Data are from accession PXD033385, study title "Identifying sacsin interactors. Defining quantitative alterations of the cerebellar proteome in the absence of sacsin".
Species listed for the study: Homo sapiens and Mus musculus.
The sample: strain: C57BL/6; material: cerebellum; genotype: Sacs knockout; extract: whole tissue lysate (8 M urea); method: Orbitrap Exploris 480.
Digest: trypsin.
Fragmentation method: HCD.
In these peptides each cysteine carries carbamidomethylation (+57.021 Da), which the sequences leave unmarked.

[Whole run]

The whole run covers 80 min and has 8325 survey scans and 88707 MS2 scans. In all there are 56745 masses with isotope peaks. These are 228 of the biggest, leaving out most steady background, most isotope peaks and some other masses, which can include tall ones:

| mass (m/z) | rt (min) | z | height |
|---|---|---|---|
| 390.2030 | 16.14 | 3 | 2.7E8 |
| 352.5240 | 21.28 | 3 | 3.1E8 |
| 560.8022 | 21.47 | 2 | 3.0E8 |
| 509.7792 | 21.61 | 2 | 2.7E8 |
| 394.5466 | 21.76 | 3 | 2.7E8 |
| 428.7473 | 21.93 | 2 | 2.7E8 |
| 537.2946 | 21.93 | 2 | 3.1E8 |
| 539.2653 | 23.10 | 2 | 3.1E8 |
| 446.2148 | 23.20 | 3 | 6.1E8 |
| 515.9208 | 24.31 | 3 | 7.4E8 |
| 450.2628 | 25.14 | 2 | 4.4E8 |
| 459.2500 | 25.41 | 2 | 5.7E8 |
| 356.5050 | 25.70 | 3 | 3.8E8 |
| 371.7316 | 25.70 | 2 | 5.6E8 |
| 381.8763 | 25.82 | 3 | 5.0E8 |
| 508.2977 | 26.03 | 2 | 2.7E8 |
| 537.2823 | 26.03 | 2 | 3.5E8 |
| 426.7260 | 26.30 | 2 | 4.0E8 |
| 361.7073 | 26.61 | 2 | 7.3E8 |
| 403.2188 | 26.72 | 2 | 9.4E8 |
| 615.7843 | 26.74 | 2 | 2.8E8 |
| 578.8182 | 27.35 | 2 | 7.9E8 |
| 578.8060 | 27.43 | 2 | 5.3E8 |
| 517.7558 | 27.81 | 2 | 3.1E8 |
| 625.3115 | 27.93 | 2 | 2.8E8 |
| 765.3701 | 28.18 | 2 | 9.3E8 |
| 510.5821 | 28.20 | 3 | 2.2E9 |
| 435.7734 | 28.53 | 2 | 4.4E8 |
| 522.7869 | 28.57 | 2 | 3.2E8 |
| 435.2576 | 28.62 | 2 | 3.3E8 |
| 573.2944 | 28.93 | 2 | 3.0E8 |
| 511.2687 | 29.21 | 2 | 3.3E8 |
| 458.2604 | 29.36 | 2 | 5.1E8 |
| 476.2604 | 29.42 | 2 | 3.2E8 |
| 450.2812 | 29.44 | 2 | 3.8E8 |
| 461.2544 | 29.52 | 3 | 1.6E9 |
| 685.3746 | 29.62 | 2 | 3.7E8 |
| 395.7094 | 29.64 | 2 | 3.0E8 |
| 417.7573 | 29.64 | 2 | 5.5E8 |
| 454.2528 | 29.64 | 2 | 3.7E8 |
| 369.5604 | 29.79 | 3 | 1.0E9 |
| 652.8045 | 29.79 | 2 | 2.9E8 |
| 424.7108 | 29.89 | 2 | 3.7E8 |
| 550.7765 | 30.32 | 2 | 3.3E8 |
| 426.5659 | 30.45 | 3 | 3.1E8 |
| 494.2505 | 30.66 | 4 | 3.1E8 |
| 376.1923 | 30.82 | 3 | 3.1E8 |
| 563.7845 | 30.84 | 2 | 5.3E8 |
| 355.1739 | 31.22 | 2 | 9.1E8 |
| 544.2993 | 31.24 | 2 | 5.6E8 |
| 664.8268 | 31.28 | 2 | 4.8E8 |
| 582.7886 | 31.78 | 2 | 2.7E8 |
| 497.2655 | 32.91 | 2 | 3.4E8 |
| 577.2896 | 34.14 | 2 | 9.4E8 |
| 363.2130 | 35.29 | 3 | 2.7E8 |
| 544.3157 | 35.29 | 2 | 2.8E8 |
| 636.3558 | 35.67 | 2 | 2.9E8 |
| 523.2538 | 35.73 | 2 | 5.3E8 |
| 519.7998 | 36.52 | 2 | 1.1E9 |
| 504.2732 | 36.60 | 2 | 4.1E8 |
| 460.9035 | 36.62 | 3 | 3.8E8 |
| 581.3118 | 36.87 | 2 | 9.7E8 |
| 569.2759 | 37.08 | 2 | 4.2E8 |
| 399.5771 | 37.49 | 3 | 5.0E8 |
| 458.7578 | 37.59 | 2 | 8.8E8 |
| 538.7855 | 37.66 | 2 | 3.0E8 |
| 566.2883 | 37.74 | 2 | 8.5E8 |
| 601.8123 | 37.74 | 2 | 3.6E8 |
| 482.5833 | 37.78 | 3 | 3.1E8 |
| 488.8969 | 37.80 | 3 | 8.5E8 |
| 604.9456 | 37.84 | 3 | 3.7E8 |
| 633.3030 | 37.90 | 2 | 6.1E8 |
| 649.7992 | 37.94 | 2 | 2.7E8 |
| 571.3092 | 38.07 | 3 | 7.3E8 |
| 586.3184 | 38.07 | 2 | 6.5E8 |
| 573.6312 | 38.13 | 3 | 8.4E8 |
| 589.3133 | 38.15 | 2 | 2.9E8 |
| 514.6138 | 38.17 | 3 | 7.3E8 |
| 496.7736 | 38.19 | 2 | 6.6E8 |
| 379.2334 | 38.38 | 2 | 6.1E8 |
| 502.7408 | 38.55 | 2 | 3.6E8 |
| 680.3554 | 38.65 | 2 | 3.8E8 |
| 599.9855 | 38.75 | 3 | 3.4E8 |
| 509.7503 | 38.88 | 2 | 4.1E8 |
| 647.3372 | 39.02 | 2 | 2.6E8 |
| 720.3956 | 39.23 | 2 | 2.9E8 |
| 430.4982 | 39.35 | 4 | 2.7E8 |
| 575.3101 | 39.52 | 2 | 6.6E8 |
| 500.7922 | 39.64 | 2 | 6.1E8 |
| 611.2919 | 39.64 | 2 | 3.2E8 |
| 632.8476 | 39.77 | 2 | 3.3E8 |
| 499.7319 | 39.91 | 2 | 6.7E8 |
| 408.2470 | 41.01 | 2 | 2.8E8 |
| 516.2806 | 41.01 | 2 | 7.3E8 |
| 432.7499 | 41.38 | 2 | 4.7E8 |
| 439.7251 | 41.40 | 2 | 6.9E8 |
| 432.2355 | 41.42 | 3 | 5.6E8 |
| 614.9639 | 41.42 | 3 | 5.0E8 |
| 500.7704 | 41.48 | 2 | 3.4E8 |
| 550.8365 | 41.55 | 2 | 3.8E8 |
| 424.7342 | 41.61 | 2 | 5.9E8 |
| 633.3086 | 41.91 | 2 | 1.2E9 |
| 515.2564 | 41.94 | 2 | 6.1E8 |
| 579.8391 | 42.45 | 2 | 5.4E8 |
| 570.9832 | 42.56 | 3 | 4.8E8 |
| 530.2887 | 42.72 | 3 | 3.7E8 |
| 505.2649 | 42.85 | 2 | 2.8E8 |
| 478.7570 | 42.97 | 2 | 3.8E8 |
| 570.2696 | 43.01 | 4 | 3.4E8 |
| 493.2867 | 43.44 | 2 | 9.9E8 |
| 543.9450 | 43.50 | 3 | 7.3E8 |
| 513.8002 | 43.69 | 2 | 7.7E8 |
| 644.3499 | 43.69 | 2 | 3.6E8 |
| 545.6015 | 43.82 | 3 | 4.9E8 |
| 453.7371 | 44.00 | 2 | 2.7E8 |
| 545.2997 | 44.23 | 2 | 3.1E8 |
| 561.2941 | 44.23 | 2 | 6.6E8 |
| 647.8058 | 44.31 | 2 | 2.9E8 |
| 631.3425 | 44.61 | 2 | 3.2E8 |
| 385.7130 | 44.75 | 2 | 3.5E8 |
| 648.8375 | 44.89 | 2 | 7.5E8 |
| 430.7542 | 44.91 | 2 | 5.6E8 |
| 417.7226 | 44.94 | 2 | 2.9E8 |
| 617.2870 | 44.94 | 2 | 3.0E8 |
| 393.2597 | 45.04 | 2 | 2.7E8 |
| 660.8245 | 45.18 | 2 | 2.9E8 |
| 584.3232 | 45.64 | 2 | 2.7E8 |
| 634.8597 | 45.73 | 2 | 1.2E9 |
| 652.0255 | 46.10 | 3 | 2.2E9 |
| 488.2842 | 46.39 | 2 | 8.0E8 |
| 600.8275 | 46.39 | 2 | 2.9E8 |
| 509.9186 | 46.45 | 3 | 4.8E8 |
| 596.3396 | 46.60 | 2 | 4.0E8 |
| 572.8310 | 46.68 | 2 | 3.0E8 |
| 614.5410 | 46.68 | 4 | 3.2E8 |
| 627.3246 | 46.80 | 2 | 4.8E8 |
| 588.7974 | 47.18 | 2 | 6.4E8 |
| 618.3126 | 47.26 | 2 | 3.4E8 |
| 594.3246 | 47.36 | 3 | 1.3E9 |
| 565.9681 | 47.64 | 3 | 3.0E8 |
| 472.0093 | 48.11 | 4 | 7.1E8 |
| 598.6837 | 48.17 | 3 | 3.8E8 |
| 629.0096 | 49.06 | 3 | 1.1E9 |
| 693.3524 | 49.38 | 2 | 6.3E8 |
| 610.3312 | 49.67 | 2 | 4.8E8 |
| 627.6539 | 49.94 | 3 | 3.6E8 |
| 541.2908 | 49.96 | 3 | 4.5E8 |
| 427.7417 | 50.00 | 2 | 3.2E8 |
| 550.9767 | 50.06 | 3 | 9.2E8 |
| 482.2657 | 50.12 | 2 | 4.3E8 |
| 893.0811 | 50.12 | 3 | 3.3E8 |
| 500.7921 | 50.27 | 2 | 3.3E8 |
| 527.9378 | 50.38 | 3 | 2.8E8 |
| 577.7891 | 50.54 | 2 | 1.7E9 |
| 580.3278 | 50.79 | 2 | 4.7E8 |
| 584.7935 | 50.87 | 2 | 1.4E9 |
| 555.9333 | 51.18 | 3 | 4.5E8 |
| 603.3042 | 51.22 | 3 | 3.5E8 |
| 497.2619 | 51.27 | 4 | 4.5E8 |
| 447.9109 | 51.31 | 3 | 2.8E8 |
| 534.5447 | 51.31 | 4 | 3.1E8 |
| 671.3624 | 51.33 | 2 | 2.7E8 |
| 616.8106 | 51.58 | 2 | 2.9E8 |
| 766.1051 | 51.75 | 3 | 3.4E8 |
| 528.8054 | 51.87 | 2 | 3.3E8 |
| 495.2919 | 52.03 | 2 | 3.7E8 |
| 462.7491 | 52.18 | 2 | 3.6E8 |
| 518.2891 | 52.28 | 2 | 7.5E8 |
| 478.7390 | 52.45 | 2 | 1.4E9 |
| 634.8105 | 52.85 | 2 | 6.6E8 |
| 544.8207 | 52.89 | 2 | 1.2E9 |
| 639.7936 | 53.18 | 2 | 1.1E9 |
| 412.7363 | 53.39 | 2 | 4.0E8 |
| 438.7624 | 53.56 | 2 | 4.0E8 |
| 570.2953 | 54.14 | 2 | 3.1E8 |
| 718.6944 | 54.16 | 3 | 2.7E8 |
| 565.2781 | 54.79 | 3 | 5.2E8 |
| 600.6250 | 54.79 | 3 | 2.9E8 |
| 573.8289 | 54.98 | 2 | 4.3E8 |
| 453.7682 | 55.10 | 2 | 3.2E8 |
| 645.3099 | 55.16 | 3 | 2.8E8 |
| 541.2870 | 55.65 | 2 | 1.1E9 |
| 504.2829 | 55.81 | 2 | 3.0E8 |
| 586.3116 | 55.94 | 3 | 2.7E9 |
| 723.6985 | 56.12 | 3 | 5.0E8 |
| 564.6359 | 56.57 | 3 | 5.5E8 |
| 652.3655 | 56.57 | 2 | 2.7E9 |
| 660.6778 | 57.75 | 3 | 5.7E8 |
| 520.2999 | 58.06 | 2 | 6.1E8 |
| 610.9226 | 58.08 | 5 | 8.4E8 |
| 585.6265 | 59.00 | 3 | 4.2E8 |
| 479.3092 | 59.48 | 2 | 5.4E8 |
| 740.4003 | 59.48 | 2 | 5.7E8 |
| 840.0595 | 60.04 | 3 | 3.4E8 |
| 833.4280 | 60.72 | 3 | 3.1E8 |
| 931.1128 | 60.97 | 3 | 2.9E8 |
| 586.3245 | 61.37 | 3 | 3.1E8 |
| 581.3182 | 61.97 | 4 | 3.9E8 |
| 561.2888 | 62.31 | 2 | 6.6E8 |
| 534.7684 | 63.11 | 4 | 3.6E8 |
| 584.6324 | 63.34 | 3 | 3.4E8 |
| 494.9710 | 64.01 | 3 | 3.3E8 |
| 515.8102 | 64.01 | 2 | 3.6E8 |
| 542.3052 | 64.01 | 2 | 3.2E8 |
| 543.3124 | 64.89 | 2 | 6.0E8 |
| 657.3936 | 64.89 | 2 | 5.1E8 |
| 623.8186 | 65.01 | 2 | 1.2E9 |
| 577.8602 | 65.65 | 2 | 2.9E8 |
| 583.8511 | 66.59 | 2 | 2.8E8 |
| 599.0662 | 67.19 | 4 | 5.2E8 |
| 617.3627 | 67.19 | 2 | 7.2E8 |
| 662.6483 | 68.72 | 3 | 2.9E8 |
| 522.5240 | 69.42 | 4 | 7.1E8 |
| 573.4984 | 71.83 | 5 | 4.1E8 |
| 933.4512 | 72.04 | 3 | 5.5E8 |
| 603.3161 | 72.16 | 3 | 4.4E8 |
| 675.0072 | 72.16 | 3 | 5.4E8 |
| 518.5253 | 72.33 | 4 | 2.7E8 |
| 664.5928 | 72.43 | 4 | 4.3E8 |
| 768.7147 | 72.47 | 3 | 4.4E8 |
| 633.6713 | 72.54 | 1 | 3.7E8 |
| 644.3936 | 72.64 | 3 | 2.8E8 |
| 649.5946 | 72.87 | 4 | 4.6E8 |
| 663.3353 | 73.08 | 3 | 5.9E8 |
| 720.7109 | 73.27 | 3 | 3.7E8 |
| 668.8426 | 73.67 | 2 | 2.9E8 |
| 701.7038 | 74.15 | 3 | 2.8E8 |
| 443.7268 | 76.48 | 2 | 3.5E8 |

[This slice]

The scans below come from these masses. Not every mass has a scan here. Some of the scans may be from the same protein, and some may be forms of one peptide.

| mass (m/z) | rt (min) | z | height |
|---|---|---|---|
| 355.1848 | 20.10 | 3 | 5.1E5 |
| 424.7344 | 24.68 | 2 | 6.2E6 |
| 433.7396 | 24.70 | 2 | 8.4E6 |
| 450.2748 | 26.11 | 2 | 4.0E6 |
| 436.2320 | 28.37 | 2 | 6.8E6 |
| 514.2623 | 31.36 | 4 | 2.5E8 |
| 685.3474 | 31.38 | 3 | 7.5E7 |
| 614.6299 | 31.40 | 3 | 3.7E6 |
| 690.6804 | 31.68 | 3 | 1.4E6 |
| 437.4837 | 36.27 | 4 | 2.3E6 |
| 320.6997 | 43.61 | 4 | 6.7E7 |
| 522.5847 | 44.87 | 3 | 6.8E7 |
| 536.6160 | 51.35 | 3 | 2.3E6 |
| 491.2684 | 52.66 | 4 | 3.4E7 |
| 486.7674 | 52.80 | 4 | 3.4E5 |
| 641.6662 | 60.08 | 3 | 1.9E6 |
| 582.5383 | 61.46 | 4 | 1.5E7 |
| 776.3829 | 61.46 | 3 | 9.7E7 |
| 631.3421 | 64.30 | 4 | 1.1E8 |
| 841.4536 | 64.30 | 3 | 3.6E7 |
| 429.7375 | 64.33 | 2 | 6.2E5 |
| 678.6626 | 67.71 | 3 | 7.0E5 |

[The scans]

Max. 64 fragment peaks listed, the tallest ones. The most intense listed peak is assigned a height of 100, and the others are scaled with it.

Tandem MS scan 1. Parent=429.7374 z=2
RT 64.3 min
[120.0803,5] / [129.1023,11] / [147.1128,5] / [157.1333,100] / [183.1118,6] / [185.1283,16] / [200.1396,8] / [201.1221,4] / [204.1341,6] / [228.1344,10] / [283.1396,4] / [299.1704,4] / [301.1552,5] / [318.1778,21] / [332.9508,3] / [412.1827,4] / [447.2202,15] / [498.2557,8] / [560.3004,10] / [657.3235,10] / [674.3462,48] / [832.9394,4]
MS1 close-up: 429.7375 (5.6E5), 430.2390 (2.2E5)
Annotated peaks:
147.1128	y1
204.1341	y2
318.1778	y3
447.2202	y4
560.3004	y5
674.3462	y6
185.1283	b2
299.1704	b3
129.1023	y1-H2O
657.3235	y6-NH3
157.1333	a2
200.1396	internal IN-CO
228.1344	internal IN
Sequences that fit:
1. AINIENGK [near certain]
From: Aconitate hydratase, mitochondrial (Aco2, Q99KI0)

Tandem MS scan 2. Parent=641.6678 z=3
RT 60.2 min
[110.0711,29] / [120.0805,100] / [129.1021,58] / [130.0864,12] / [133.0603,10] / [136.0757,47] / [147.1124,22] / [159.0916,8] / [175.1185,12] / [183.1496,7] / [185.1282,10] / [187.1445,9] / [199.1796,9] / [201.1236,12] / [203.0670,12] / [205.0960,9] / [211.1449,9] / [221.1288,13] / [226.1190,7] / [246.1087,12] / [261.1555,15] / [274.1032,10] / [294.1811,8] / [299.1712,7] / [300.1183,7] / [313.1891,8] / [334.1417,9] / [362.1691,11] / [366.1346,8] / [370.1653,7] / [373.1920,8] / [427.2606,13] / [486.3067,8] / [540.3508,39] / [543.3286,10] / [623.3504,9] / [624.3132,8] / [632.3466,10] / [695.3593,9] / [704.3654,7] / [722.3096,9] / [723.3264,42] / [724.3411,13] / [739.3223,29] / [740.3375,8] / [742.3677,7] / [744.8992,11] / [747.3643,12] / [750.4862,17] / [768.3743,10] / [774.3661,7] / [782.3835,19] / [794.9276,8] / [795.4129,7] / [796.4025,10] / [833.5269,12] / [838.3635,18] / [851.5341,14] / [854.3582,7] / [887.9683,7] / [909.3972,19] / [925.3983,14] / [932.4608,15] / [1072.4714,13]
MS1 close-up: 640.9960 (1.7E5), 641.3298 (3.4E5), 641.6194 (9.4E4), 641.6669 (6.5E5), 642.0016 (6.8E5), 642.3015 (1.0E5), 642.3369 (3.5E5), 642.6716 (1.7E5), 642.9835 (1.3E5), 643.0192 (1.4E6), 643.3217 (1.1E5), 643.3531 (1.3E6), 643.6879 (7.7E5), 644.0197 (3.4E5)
Annotated peaks:
147.1124	y1
261.1555	y2
739.3223	y6
370.1653	y6^2
854.3582	y7
925.3983	y8
1072.4714	y9
427.2606	b4
540.3508	b5
750.4862	b7
851.5341	b8
129.1021	y1-H2O
130.0864	y1-NH3
796.4025	y14-H2O^2
120.0805	b2-H2O^2
833.5269	b8-H2O
299.1712	internal QGL
300.1183	internal ADP[+15.9949]
334.1417	internal FAD
136.0757	imm. Y
Sequences that fit:
1. KQGLLPLTFADP[+15.9949]SDYNK [toss-up]
From: Aconitate hydratase, mitochondrial (Aco2, Q99KI0), if the peptide is right

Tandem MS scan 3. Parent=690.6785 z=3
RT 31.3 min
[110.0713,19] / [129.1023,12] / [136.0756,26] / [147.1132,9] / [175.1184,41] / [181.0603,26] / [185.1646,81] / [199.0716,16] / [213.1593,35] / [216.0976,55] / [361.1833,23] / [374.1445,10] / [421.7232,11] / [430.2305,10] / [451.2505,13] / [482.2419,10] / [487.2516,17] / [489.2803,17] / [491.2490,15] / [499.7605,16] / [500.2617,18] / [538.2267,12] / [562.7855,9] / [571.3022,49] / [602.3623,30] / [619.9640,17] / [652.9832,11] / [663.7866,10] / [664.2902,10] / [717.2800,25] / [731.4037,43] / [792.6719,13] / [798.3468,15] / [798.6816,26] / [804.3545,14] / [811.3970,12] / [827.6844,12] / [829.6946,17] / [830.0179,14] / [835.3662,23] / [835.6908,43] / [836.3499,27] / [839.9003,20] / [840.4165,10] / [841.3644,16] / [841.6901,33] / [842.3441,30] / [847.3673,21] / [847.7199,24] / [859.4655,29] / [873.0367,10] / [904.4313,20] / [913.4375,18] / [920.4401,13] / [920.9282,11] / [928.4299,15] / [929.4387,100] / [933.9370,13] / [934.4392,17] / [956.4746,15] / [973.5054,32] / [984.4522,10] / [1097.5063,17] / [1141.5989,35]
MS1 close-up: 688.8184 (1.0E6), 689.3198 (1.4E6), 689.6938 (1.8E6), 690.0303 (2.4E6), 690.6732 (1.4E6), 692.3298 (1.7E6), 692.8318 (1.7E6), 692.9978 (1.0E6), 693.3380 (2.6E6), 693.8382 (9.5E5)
Annotated peaks: none made
Sequences that fit: no reliable match

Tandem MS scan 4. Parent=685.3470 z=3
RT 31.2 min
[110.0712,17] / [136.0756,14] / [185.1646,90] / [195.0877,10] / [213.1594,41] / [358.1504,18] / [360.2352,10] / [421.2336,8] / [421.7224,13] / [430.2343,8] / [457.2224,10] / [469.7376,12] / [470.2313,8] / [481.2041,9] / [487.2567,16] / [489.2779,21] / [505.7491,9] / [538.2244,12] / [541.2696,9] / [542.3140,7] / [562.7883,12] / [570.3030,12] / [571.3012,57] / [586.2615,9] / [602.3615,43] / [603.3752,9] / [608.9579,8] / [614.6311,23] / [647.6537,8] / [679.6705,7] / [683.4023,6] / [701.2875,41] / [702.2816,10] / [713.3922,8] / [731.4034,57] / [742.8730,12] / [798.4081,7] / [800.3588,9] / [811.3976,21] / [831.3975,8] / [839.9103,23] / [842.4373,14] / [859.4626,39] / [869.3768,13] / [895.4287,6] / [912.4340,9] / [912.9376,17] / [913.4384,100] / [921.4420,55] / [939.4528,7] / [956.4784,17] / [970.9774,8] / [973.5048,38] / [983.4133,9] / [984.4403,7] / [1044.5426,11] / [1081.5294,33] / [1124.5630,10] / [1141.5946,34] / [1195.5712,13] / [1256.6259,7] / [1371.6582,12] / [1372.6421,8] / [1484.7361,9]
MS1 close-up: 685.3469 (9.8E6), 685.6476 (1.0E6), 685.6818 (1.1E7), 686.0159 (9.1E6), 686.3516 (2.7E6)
Annotated peaks:
360.2352	y3
489.2779	y4
602.3615	y5
731.4034	y6
859.4626	y7
430.2343	y7^2
973.5048	y8
487.2567	y8^2
1044.5426	y9
1141.5946	y10
571.3012	y10^2
1256.6259	y11
1371.6582	y12
1484.7361	y13
742.8730	y13^2
811.3976	y14^2
839.9103	y15^2
921.4420	y16^2
614.6311	y16^3
970.9774	y17^2
647.6537	y17^3
213.1594	b2
570.3030	b5
798.4081	b7
913.4384	b8
457.2224	b8^2
505.7491	b9^2
1081.5294	b10
541.2696	b10^2
1195.5712	b11
713.3922	y6-H2O
842.4373	y7-NH3
421.2336	y7-H2O^2
421.7224	y7-NH3^2
956.4784	y8-NH3
1124.5630	y10-NH3
562.7883	y10-NH3^2
831.3975	y15-NH3^2
912.4340	y16-H2O^2
895.4287	b8-H2O
185.1646	a2
679.6705	prec-NH3^3
195.0877	internal GH
358.1504	internal YGH
481.2041	internal HLDD
110.0712	imm. H
136.0756	imm. Y
912.9376	y16-H2O^2 13C
Sequences that fit:
1. IVYGHLDDPANQEIERGK [near certain]
From: Aconitate hydratase, mitochondrial (Aco2, Q99KI0)

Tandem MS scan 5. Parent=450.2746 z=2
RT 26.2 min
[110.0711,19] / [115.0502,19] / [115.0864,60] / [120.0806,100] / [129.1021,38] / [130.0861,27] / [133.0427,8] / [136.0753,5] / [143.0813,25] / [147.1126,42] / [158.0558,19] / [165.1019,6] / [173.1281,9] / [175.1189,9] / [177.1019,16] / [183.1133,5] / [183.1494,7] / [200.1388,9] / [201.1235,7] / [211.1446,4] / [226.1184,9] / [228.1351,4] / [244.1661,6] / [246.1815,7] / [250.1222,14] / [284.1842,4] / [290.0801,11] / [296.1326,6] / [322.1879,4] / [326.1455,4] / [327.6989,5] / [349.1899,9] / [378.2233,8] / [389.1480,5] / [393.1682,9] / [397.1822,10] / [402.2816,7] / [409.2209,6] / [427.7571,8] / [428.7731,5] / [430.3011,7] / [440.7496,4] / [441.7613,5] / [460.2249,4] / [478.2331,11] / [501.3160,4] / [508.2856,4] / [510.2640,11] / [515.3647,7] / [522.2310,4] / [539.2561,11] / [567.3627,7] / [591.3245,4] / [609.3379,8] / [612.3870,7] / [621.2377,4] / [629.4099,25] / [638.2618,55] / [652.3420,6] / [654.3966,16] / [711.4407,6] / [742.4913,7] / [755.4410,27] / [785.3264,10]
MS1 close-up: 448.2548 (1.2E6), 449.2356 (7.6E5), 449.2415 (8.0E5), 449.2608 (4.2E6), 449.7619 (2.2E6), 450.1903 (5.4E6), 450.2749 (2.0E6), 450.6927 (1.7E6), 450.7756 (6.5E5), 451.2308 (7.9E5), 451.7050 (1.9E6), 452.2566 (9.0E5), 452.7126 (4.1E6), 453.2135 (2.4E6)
Annotated peaks:
147.1126	y1
402.2816	y3
515.3647	y4
629.4099	y5
742.4913	y6
158.0558	b1
129.1021	y1-H2O
130.0861	y1-NH3
612.3870	y5-NH3
441.7613	prec-NH3^2
Sequences that fit:
1. [+43.0058]-NINIVRK [very likely]
From: Aconitate hydratase, mitochondrial (Aco2, Q99KI0)

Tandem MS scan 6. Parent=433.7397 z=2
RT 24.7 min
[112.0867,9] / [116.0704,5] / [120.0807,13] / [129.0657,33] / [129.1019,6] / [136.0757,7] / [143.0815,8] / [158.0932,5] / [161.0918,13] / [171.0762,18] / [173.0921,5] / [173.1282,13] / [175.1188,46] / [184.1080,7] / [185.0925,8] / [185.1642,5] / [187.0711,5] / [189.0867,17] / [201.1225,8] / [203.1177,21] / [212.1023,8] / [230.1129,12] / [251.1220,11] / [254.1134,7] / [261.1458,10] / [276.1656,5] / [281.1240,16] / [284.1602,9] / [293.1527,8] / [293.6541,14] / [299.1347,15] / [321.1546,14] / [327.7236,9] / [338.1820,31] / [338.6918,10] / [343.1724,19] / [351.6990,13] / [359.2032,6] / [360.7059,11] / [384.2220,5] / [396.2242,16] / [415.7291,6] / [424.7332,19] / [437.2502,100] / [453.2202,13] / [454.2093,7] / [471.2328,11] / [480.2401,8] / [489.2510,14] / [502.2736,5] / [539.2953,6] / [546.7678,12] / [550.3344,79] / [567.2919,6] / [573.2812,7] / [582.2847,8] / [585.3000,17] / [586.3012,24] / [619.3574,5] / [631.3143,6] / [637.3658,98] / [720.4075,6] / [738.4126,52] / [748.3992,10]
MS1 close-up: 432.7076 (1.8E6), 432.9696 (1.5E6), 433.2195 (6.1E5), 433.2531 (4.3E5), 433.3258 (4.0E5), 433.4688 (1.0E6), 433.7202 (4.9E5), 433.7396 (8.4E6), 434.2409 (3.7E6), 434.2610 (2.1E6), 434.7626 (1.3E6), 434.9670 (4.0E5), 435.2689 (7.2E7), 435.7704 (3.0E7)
Annotated peaks:
175.1188	y1
338.1820	y2
437.2502	y3
550.3344	y4
637.3658	y5
738.4126	y6
129.0657	b2
230.1129	b3
158.0932	y1-NH3
321.1546	y2-NH3
619.3574	y5-H2O
720.4075	y6-H2O
360.7059	y6-H2O^2
396.2242	y7-H2O^2
212.1023	b3-H2O
299.1347	b4-H2O
424.7332	prec-H2O^2
161.0918	internal TS-CO
171.0762	internal TS-H2O
173.0921	internal AT
173.1282	internal SI-CO
189.0867	internal TS
201.1225	internal SI
112.0867	imm. R-NH3
136.0757	imm. Y
Sequences that fit:
1. GATSIVYR [near certain]
From: Calcium/calmodulin-dependent protein kinase type IV (Camk4, P08414)

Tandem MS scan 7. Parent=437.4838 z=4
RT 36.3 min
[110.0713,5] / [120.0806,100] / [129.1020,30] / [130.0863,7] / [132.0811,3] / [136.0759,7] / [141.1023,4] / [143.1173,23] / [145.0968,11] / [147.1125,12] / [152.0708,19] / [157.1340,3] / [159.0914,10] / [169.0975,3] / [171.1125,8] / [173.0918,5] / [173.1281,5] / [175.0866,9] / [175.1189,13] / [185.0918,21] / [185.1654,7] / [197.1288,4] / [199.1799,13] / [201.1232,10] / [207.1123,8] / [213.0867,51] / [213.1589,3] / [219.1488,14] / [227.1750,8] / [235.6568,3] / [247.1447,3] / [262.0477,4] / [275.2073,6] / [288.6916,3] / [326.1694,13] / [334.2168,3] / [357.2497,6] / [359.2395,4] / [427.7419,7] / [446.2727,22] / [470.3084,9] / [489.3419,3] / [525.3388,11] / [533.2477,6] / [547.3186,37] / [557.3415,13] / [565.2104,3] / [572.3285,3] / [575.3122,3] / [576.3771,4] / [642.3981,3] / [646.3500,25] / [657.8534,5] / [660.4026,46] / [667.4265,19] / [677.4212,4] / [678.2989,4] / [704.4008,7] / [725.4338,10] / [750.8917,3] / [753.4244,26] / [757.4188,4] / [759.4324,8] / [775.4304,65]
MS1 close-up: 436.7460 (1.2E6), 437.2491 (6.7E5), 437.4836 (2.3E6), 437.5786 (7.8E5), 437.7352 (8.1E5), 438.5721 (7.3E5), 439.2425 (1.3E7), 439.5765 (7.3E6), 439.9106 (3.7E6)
Annotated peaks:
147.1125	y1
275.2073	y2
489.3419	y4
576.3771	y5
288.6916	y5^2
677.4212	y6
572.3285	y10^2
657.8534	y12^2
750.8917	y13^2
247.1447	b2
129.1020	y1-H2O
130.0863	y1-NH3
660.4026	y6-NH3
219.1488	a2
110.0713	imm. H
120.0806	imm. F
159.0914	imm. W
Sequences that fit:
1. VFWGNHSLETSTIKK [near certain]
From: RasGAP-activating-like protein 1 (Rasal1, Q9Z268)

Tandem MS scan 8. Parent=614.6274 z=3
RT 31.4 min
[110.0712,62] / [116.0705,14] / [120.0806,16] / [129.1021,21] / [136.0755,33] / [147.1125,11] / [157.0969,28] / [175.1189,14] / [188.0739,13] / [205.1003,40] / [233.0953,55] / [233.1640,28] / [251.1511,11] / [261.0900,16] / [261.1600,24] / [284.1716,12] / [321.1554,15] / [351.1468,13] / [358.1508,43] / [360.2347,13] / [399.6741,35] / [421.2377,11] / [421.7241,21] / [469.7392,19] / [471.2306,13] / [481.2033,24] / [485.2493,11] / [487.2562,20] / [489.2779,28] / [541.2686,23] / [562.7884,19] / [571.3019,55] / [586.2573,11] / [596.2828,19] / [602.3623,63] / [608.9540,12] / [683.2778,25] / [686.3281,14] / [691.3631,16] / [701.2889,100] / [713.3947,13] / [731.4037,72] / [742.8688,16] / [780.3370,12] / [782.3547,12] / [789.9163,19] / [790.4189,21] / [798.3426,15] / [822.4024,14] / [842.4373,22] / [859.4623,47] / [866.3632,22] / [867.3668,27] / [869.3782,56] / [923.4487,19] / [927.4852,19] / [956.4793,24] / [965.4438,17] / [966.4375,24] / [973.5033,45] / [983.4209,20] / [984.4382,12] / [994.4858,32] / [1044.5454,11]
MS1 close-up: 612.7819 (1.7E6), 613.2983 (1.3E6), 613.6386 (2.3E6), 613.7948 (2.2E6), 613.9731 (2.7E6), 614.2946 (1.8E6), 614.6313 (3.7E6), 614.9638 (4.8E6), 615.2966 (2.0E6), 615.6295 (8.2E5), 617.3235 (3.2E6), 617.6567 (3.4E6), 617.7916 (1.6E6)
Against scan 4, this peptide measures about 212.16 Da lighter. The two peak together, so the shorter may have broken off the longer in the ion source. The peaks in common include that scan's y5, y6, y7, y8, y8^2, y9, y10^2 and y13^2. Moved by the same mass, divided by the ion's charge: that scan's b5 to 358.1508 (b3 here), b7 to 586.2573 (b5 here), b8 to 701.2889 (b6 here), b8^2 to 351.1468 (b6^2 here), b9^2 to 399.6741 (b7^2 here).
Annotated peaks:
147.1125	y1
360.2347	y3
489.2779	y4
602.3623	y5
731.4037	y6
859.4623	y7
973.5033	y8
487.2562	y8^2
1044.5454	y9
571.3019	y10^2
686.3281	y12^2
742.8688	y13^2
541.2686	y14^3
358.1508	b3
471.2306	b4
586.2573	b5
701.2889	b6
351.1468	b6^2
798.3426	b7
399.6741	b7^2
869.3782	b8
983.4209	b9
129.1021	y1-H2O
713.3947	y6-H2O
842.4373	y7-NH3
421.7241	y7-NH3^2
956.4793	y8-NH3
562.7884	y10-NH3^2
683.2778	b6-H2O
780.3370	b7-H2O
608.9540	prec-NH3^3
251.1511	internal HL
481.2033	internal HLDD
110.0712	imm. H
136.0755	imm. Y
Sequences that fit:
1. YGHLDDPANQEIERGK [near certain]
From: Aconitate hydratase, mitochondrial (Aco2, Q99KI0)

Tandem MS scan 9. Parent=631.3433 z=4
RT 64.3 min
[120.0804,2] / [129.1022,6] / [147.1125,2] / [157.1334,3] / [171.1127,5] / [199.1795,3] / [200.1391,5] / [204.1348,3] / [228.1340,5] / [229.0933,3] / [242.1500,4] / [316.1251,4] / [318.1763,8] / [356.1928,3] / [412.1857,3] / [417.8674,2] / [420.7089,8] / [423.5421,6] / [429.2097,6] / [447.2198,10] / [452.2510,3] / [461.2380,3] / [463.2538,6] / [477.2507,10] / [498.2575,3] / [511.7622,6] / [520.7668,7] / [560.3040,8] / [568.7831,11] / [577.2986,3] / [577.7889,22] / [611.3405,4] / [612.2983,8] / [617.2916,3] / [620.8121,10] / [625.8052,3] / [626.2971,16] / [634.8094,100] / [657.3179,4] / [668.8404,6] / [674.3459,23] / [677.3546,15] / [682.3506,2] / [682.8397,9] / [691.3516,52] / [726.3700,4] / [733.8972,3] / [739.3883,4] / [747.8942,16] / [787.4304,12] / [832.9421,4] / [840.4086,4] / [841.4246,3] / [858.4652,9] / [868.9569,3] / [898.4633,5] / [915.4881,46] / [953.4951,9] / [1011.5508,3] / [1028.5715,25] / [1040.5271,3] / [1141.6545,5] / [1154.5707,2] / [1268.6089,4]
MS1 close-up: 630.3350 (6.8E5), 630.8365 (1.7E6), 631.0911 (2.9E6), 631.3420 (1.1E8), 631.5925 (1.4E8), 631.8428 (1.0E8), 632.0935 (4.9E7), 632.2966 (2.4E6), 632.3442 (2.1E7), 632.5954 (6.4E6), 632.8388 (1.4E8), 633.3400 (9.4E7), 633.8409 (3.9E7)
Relative to scan 1, this peptide measures about 1663.88 Da heavier. The two peak together, so the shorter may have broken off the longer in the ion source. The peaks in common include that scan's y1, y2, y3, y4, y5 and y6.
Annotated peaks:
147.1125	y1
204.1348	y2
318.1763	y3
447.2198	y4
560.3040	y5
674.3459	y6
787.4304	y7
858.4652	y8
915.4881	y9
1028.5715	y10
1141.6545	y11
498.2575	b4
611.3405	b5
726.3700	b6
840.4086	b7
420.7089	b7^2
953.4951	b8
477.2507	b8^2
1040.5271	b9
520.7668	b9^2
1154.5707	b10
577.7889	b10^2
1268.6089	b11
634.8094	b11^2
423.5421	b11^3
691.3516	b12^2
461.2380	b12^3
747.8942	b13^2
832.9421	b15^2
129.1022	y1-H2O
429.2097	y4-H2O
657.3179	y6-NH3
898.4633	y9-NH3
1011.5508	y10-NH3
511.7622	b9-H2O^2
568.7831	b10-H2O^2
625.8052	b11-H2O^2
626.2971	b11-NH3^2
682.3506	b12-H2O^2
682.8397	b12-NH3^2
171.1127	internal IG
200.1391	internal NI-CO
228.1340	internal NI
229.0933	internal NN
242.1500	internal IGA
316.1251	internal SNN
356.1928	internal GAIN
120.0804	imm. F
Sequences that fit:
1. FRGHLDNISNNLLIGAINIENGK [near certain]
From: Aconitate hydratase, mitochondrial (Aco2, Q99KI0)

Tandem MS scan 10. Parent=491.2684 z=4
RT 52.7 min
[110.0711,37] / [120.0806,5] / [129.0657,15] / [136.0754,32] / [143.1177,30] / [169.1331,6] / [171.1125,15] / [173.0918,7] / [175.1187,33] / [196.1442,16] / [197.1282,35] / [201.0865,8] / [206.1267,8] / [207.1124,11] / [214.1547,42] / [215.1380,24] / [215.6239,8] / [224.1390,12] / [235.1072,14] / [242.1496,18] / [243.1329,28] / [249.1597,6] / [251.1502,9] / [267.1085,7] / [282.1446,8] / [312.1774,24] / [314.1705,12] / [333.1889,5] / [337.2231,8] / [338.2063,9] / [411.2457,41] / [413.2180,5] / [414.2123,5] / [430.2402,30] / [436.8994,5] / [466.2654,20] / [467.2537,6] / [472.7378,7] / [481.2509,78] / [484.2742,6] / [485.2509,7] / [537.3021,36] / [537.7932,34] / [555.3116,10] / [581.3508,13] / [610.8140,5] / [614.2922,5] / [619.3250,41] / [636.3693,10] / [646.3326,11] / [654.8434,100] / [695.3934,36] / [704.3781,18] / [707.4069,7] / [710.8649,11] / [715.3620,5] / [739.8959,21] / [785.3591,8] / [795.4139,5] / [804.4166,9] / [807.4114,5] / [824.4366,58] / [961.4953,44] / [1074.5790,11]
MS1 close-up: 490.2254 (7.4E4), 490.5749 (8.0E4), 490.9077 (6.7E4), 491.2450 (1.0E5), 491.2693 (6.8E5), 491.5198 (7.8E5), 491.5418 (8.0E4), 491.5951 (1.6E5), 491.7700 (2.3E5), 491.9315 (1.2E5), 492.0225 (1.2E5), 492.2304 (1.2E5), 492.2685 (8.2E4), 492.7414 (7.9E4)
Annotated peaks:
175.1187	y1
312.1774	y2
411.2457	y3
206.1267	y3^2
581.3508	y5
695.3934	y6
824.4366	y7
961.4953	y8
481.2509	y8^2
1074.5790	y9
537.7932	y9^2
619.3250	y10^2
413.2180	y10^3
654.8434	y11^2
436.8994	y11^3
704.3781	y12^2
739.8959	y13^2
804.4166	y14^2
242.1496	b2
484.2742	b4
555.3116	b5
807.4114	y7-NH3
472.7378	y8-NH3^2
610.8140	y10-NH3^2
646.3326	y11-NH3^2
795.4139	y14-H2O^2
224.1390	b2-H2O
337.2231	b3-H2O
338.2063	b3-NH3
466.2654	b4-H2O
467.2537	b4-NH3
537.3021	b5-H2O
636.3693	b6-H2O
707.4069	b7-H2O
710.8649	b13-H2O^2
214.1547	a2
143.1177	internal AV-CO
171.1125	internal AV
173.0918	internal EA-CO
201.0865	internal EA
207.1124	internal AY-CO
215.1380	internal LE-CO
235.1072	internal AY
243.1329	internal LE
251.1502	internal LH
267.1085	internal HE
314.1705	internal LEA
414.2123	internal YLH
485.2509	internal AYLH
110.0711	imm. H
136.0754	imm. Y
Sequences that fit:
1. QILEAVAYLHENGIVHR [near certain]
From: Calcium/calmodulin-dependent protein kinase type IV (Camk4, P08414)

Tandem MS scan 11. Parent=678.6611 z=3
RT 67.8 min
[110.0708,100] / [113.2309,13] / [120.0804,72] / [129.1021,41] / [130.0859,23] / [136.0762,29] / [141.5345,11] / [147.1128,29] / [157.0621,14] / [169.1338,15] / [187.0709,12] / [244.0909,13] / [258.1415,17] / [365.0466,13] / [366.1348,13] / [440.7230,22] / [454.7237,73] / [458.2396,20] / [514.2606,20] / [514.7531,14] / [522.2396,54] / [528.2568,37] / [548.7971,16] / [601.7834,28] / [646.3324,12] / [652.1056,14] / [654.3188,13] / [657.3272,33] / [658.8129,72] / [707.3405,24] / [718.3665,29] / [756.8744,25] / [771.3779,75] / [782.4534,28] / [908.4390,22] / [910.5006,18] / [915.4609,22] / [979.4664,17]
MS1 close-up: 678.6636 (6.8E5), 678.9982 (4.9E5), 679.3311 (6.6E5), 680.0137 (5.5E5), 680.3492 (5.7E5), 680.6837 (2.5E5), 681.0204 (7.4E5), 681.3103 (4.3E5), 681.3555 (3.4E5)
Annotated peaks:
147.1128	y1
522.2396	y4
718.3665	y6
979.4664	y8
771.3779	b7
908.4390	b8
454.7237	b8^2
528.2568	b9^2
658.8129	b11^2
707.3405	b12^2
756.8744	b13^2
129.1021	y1-H2O
130.0859	y1-NH3
657.3272	prec-CH4SO^3
458.2396	internal FNPV
110.0708	imm. H
120.0804	imm. F
Sequences that fit:
1. [-17.0265]-QDRFAGLHFFNPVPM[+15.9949]MK [toss-up]
2. [-17.0265]-QDRFAGLHFFNPVPMM[+15.9949]K [toss-up]
The site of the modification is ambiguous.
From: Hydroxyacyl-coenzyme A dehydrogenase, mitochondrial (Hadh, Q61425)

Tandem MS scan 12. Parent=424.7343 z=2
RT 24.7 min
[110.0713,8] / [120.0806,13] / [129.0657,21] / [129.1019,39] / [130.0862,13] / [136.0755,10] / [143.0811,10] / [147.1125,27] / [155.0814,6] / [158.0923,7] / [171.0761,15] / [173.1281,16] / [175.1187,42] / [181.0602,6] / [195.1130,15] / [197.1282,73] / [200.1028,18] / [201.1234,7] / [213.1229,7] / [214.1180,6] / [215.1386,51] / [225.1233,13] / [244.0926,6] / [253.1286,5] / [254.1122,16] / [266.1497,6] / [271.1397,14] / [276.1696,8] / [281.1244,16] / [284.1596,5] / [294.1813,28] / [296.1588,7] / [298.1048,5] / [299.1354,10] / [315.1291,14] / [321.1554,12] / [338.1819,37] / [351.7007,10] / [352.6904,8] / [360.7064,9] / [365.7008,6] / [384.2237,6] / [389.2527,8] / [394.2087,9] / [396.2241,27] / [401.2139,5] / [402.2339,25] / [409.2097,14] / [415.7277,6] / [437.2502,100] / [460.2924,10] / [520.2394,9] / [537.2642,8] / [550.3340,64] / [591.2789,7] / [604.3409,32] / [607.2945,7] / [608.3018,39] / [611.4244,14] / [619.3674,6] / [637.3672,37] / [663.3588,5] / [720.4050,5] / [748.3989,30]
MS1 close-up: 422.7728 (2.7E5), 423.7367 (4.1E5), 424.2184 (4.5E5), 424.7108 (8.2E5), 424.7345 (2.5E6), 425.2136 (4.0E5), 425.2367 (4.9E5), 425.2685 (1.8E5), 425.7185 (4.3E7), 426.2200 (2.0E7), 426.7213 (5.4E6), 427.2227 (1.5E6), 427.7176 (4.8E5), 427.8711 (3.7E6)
Relative to scan 6, this peptide measures about 18.01 Da lighter. The peaks in common include scan 6's b2, y1, y2, y3, y4 and y5. Shifted by that mass: scan 6's y6 to 720.4050.
Annotated peaks:
175.1187	y1
338.1819	y2
437.2502	y3
550.3340	y4
637.3672	y5
720.4050	y6
360.7064	y6^2
396.2241	y7^2
129.0657	b2
299.1354	b4
158.0923	y1-NH3
321.1554	y2-NH3
351.7007	y6-H2O^2
281.1244	b4-H2O
394.2087	b5-H2O
271.1397	a4
415.7277	prec-H2O^2
266.1497	internal T[-18.0106]SI-H2O
284.1596	internal T[-18.0106]SI
136.0755	imm. Y
Sequences that fit:
1. GAT[-18.0106]SIVYR [very likely]
From: Calcium/calmodulin-dependent protein kinase type IV (Camk4, P08414)

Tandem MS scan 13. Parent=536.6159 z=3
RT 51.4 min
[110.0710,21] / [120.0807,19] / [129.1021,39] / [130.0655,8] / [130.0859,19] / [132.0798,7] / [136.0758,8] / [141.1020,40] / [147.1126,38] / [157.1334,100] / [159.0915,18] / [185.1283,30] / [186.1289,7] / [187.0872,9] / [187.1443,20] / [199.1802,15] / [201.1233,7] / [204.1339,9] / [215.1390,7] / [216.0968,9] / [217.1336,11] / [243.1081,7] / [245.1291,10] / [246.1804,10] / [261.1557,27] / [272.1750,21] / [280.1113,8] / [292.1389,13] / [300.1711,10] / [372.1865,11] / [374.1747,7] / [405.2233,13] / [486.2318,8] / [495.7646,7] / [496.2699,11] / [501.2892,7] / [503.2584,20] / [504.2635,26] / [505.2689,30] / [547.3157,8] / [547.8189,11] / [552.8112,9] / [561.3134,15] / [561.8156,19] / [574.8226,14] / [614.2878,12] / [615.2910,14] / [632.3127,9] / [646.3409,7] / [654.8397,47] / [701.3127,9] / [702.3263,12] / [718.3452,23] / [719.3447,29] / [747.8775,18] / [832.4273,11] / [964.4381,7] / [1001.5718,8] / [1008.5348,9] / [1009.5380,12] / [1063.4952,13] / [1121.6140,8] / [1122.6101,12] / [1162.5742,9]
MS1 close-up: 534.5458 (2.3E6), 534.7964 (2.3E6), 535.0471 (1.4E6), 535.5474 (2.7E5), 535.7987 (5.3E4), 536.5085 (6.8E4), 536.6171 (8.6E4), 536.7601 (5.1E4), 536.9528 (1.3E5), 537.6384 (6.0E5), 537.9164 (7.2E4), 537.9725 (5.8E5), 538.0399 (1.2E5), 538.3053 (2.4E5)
Annotated peaks:
147.1126	y1
246.1804	y2
1001.5718	y10
501.2892	y10^2
574.8226	y11^2
654.8397	y12^2
747.8775	y13^2
300.1711	b2
129.1021	y1-H2O
130.0859	y1-NH3
272.1750	a2
120.0807	imm. F
159.0915	imm. W
Sequences that fit:
1. LWCFTVDRGAGVVK [near certain]
From: E3 ubiquitin-protein ligase TRIM32 (Trim32, Q8CH72)

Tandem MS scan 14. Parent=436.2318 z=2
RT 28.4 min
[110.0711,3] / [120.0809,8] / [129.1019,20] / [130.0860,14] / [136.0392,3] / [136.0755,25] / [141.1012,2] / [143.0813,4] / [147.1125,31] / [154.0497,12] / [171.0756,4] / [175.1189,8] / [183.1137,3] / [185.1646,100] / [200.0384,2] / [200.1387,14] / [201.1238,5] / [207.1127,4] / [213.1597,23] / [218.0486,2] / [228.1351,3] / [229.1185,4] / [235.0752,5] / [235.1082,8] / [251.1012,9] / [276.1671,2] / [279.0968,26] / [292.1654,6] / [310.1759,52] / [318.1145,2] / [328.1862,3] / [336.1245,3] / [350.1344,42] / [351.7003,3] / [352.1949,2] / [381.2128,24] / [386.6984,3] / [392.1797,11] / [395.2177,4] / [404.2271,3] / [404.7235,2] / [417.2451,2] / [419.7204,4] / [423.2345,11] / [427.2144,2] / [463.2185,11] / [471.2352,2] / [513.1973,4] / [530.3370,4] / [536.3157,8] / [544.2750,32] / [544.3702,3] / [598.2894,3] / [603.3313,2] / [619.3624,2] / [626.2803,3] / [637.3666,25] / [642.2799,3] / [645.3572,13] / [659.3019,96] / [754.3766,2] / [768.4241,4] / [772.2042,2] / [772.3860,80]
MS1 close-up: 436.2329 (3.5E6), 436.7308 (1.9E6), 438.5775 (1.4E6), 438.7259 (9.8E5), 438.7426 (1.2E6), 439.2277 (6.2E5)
Annotated peaks:
147.1125	y1
310.1759	y2
381.2128	y3
544.2750	y4
659.3019	y5
772.3860	y6
386.6984	y6^2
213.1597	b2
328.1862	b3
129.1019	y1-H2O
130.0860	y1-NH3
292.1654	y2-H2O
642.2799	y5-NH3
754.3766	y6-H2O
185.1646	a2
201.1238	internal LD-CO
207.1127	internal YA-CO
229.1185	internal LD
235.1082	internal YA
251.1012	internal DY-CO
279.0968	internal DY
350.1344	internal DYA
392.1797	internal LDY
463.2185	internal LDYA
513.1973	internal DYAY
136.0755	imm. Y
Sequences that fit:
1. VLDYAYK [near certain]
From: NADP-dependent malic enzyme, mitochondrial (Me3, Q8BMF3)

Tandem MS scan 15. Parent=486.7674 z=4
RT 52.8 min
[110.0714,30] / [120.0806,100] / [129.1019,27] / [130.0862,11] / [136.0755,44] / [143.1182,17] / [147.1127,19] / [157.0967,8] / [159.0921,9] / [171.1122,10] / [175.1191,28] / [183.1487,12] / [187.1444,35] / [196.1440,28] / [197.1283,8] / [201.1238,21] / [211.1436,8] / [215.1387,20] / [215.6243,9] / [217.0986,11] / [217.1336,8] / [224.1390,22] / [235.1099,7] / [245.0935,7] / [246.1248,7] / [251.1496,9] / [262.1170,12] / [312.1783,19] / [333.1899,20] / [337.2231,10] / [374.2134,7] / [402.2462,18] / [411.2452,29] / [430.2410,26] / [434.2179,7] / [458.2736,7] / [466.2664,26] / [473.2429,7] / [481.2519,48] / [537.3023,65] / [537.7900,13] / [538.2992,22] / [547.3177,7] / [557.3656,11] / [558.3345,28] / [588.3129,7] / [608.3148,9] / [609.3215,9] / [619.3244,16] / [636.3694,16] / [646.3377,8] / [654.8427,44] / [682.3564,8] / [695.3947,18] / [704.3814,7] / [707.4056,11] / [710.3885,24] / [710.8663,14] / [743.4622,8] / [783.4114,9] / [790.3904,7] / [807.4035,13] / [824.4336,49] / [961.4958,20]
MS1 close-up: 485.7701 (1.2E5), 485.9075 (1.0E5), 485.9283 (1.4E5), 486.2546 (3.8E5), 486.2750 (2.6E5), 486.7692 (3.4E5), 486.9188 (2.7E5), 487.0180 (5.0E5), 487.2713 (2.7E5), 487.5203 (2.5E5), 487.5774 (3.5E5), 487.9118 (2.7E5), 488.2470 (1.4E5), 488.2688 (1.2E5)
Relative to scan 10, the neutral mass is about 18.00 Da lighter. The peaks in common include that scan's y6, y7, y8, y8^2, y9^2, y10^2, y11^2 and y12^2. Shifted by that mass: that scan's b4 to 466.2664, b5 to 537.3023.
Annotated peaks:
175.1191	y1
312.1783	y2
411.2452	y3
695.3947	y6
824.4336	y7
961.4958	y8
481.2519	y8^2
537.7900	y9^2
619.3244	y10^2
654.8427	y11^2
704.3814	y12^2
466.2664	b4
537.3023	b5
636.3694	b6
707.4056	b7
682.3564	b12^2
710.8663	b13^2
807.4035	y7-NH3
646.3377	y11-NH3^2
224.1390	b2-H2O
337.2231	b3-H2O
143.1182	internal AV-CO
171.1122	internal AV
235.1099	internal AY
251.1496	internal LH
110.0714	imm. H
136.0755	imm. Y
Sequences that fit:
1. QILE[-18.0106]AVAYLHENGIVHR [likely]
From: Calcium/calmodulin-dependent protein kinase type IV (Camk4, P08414), if the peptide is right

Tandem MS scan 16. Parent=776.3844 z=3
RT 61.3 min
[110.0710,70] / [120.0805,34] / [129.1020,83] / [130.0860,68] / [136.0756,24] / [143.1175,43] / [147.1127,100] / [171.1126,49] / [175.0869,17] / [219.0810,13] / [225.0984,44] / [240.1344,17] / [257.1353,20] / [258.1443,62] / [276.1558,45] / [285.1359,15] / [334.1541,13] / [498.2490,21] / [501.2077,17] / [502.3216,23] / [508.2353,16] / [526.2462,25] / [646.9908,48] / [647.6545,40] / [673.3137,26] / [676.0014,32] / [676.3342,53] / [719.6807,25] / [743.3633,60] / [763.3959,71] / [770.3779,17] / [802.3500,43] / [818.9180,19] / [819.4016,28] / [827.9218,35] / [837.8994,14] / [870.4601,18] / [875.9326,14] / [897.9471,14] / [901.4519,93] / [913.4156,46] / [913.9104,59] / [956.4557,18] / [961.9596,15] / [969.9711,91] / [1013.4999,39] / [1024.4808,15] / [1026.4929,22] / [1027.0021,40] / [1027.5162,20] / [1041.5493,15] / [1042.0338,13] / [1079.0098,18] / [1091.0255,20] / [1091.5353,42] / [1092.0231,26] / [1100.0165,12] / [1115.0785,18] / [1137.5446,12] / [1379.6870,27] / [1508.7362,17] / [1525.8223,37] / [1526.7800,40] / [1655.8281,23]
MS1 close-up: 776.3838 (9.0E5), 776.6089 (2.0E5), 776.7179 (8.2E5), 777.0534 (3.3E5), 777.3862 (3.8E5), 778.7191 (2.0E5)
Annotated peaks:
147.1127	y1
276.1558	y2
502.3216	y4
763.3959	y12^2
827.9218	y13^2
901.4519	y14^2
1013.4999	y16^2
676.0014	y16^3
1079.0098	y17^2
719.6807	y17^3
743.3633	y18^3
171.1126	b2
526.2462	b5
673.3137	b6
802.3500	b7
913.4156	b15^2
969.9711	b16^2
1026.4929	b17^2
1091.0255	b18^2
129.1020	y1-H2O
130.0860	y1-NH3
258.1443	y2-H2O
1508.7362	y12-NH3
818.9180	y13-H2O^2
819.4016	y13-NH3^2
508.2353	b5-H2O
143.1175	a2
498.2490	a5
770.3779	prec-H2O^3
219.0810	internal MS
225.0984	internal SH
285.1359	internal HF
501.2077	internal SHFE
110.0710	imm. H
120.0805	imm. F
136.0756	imm. Y
676.3342	y16^3 13C
913.9104	b15^2 13C
1027.0021	b17^2 13C
1091.5353	b18^2 13C
Sequences that fit:
1. VAMSHFEPSEYIRYDLLEK [near certain]
From: Aconitate hydratase, mitochondrial (Aco2, Q99KI0)

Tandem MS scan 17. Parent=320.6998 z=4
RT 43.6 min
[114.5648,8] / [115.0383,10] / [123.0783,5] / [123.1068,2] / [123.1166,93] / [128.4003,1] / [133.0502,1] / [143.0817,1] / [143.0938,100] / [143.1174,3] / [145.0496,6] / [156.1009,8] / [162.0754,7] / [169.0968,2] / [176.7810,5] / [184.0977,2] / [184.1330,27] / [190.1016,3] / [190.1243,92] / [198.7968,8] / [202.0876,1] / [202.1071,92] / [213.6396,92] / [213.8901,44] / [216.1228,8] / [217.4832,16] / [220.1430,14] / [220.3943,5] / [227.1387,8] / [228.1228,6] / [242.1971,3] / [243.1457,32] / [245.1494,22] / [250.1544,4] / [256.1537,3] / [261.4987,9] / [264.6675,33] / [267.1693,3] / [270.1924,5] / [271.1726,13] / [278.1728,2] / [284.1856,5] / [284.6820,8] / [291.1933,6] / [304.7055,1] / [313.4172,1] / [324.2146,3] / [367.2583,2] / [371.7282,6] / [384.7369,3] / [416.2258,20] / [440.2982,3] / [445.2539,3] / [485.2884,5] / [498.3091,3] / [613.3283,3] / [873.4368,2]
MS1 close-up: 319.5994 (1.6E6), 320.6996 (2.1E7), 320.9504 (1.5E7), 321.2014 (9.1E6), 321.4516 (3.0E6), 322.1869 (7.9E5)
Annotated peaks: none made
Sequences that fit: no peptide assigned

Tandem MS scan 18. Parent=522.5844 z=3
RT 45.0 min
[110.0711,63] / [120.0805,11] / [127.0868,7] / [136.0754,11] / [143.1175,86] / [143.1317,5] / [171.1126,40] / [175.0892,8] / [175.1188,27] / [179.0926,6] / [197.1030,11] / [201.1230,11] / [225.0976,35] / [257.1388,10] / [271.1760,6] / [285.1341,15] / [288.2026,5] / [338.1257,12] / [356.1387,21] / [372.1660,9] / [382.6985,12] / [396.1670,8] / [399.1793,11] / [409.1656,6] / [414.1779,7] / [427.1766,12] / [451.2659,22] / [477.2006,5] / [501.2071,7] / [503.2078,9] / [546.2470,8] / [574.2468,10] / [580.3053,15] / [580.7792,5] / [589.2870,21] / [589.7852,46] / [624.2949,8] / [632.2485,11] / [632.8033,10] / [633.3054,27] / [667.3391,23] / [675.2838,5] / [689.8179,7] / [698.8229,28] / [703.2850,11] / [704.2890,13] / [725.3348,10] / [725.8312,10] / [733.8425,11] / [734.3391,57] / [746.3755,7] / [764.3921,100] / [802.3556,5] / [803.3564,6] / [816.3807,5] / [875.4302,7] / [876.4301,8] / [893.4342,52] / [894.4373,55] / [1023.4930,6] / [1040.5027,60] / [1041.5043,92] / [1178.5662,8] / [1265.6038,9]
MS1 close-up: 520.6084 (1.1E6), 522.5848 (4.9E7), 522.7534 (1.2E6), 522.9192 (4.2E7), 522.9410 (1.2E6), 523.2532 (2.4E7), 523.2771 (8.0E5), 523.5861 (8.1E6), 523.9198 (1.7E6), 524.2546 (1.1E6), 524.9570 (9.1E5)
Compared with scan 16, this peptide measures about 761.40 Da lighter. Recurring here: that scan's b2 and b7. Moved by the same mass, divided by the ion's charge: that scan's y12^2 to 382.6985 (y6^2 here), y16^2 to 632.8033 (y10^2 here).
Annotated peaks:
175.1188	y1
288.2026	y2
451.2659	y3
580.3053	y4
667.3391	y5
764.3921	y6
382.6985	y6^2
893.4342	y7
1040.5027	y8
589.2870	y9^2
632.8033	y10^2
733.8425	y12^2
171.1126	b2
802.3556	b7
271.1760	y2-NH3
746.3755	y6-H2O
875.4302	y7-H2O
143.1175	a2
197.1030	internal SH-CO
225.0976	internal SH
257.1388	internal HF-CO
285.1341	internal HF
338.1257	internal MSH-H2O
356.1387	internal MSH
372.1660	internal SHF
396.1670	internal HFE-H2O
414.1779	internal HFE
427.1766	internal AMSH
477.2006	internal PSEY
501.2071	internal SHFE
503.2078	internal MSHF
110.0711	imm. H
120.0805	imm. F
136.0754	imm. Y
803.3564	b7 13C
876.4301	y7-H2O 13C
894.4373	y7 13C
Sequences that fit:
1. VAMSHFEPSEYIR [near certain]
From: Aconitate hydratase, mitochondrial (Aco2, Q99KI0)

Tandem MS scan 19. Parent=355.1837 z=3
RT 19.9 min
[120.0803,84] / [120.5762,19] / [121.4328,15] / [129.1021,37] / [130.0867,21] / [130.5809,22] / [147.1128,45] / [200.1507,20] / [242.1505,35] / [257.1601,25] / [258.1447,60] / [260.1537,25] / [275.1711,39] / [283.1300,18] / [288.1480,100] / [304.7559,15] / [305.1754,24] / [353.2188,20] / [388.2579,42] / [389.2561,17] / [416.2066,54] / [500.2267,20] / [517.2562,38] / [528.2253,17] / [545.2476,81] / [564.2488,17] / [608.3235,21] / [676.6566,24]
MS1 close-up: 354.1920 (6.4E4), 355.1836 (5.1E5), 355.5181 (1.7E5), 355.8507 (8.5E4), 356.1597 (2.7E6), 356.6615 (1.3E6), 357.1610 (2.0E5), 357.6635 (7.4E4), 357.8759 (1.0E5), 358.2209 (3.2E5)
Annotated peaks:
147.1128	y1
275.1711	y2
388.2579	y3
260.1537	y4^2
288.1480	b2
416.2066	b3
545.2476	b4
129.1021	y1-H2O
130.0867	y1-NH3
257.1601	y2-H2O
258.1447	y2-NH3
528.2253	b4-NH3
517.2562	a4
242.1505	internal LQ
Sequences that fit:
1. RMQEMLQK [near certain]
From: Septin-5 (Septin5, Q9Z2Q6)

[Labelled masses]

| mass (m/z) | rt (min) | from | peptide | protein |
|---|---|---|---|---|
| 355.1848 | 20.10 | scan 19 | RMQEMLQK | Septin5 |
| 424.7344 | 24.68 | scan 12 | GAT[-18.0106]SIVYR | Camk4 |
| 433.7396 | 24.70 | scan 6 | GATSIVYR | Camk4 |
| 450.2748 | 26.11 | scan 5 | [+43.0058]-NINIVRK | Aco2 |
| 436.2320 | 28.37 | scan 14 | VLDYAYK | Me3 |
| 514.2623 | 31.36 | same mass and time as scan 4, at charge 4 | IVYGHLDDPANQEIERGK | Aco2 |
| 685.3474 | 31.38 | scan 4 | IVYGHLDDPANQEIERGK | Aco2 |
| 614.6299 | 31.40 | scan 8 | YGHLDDPANQEIERGK | Aco2 |
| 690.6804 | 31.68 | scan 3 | no label | - |
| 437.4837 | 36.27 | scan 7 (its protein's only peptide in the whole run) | VFWGNHSLETSTIKK | Rasal1 (rests on one peptide) |
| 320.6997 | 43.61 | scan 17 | no label | - |
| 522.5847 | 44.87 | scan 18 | VAMSHFEPSEYIR | Aco2 |
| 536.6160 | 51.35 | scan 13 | LWCFTVDRGAGVVK | Trim32 |
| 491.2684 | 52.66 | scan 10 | QILEAVAYLHENGIVHR | Camk4 |
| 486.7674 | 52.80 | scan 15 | QILE[-18.0106]AVAYLHENGIVHR (uncertain) | Camk4, if the peptide is right |
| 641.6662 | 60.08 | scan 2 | KQGLLPLTFADP[+15.9949]SDYNK (only a guess) | Aco2, if the peptide is right |
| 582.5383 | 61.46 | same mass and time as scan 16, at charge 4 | VAMSHFEPSEYIRYDLLEK | Aco2 |
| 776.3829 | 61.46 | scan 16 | VAMSHFEPSEYIRYDLLEK | Aco2 |
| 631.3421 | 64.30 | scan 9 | FRGHLDNISNNLLIGAINIENGK | Aco2 |
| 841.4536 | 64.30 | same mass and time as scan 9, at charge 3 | FRGHLDNISNNLLIGAINIENGK | Aco2 |
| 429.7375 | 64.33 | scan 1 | AINIENGK | Aco2 |
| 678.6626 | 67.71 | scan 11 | [-17.0265]-QDRFAGLHFFNPVPM[+15.9949]MK (site uncertain) | Hadh |

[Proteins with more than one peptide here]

- Scans 1, 4, 5, 8, 9, 16 and 18: 7 peptides of Aconitate hydratase, mitochondrial (Aco2, Q99KI0). These scans cover residues 32-57, 69-86 and 606-628 of its 780 residues. Scan 2 may belong here too.
- Scans 6, 10 and 12: 2 peptides of Calcium/calmodulin-dependent protein kinase type IV (Camk4, P08414). These scans cover residues 51-58 and 143-159 of its 469 residues. Scan 15 may belong here too.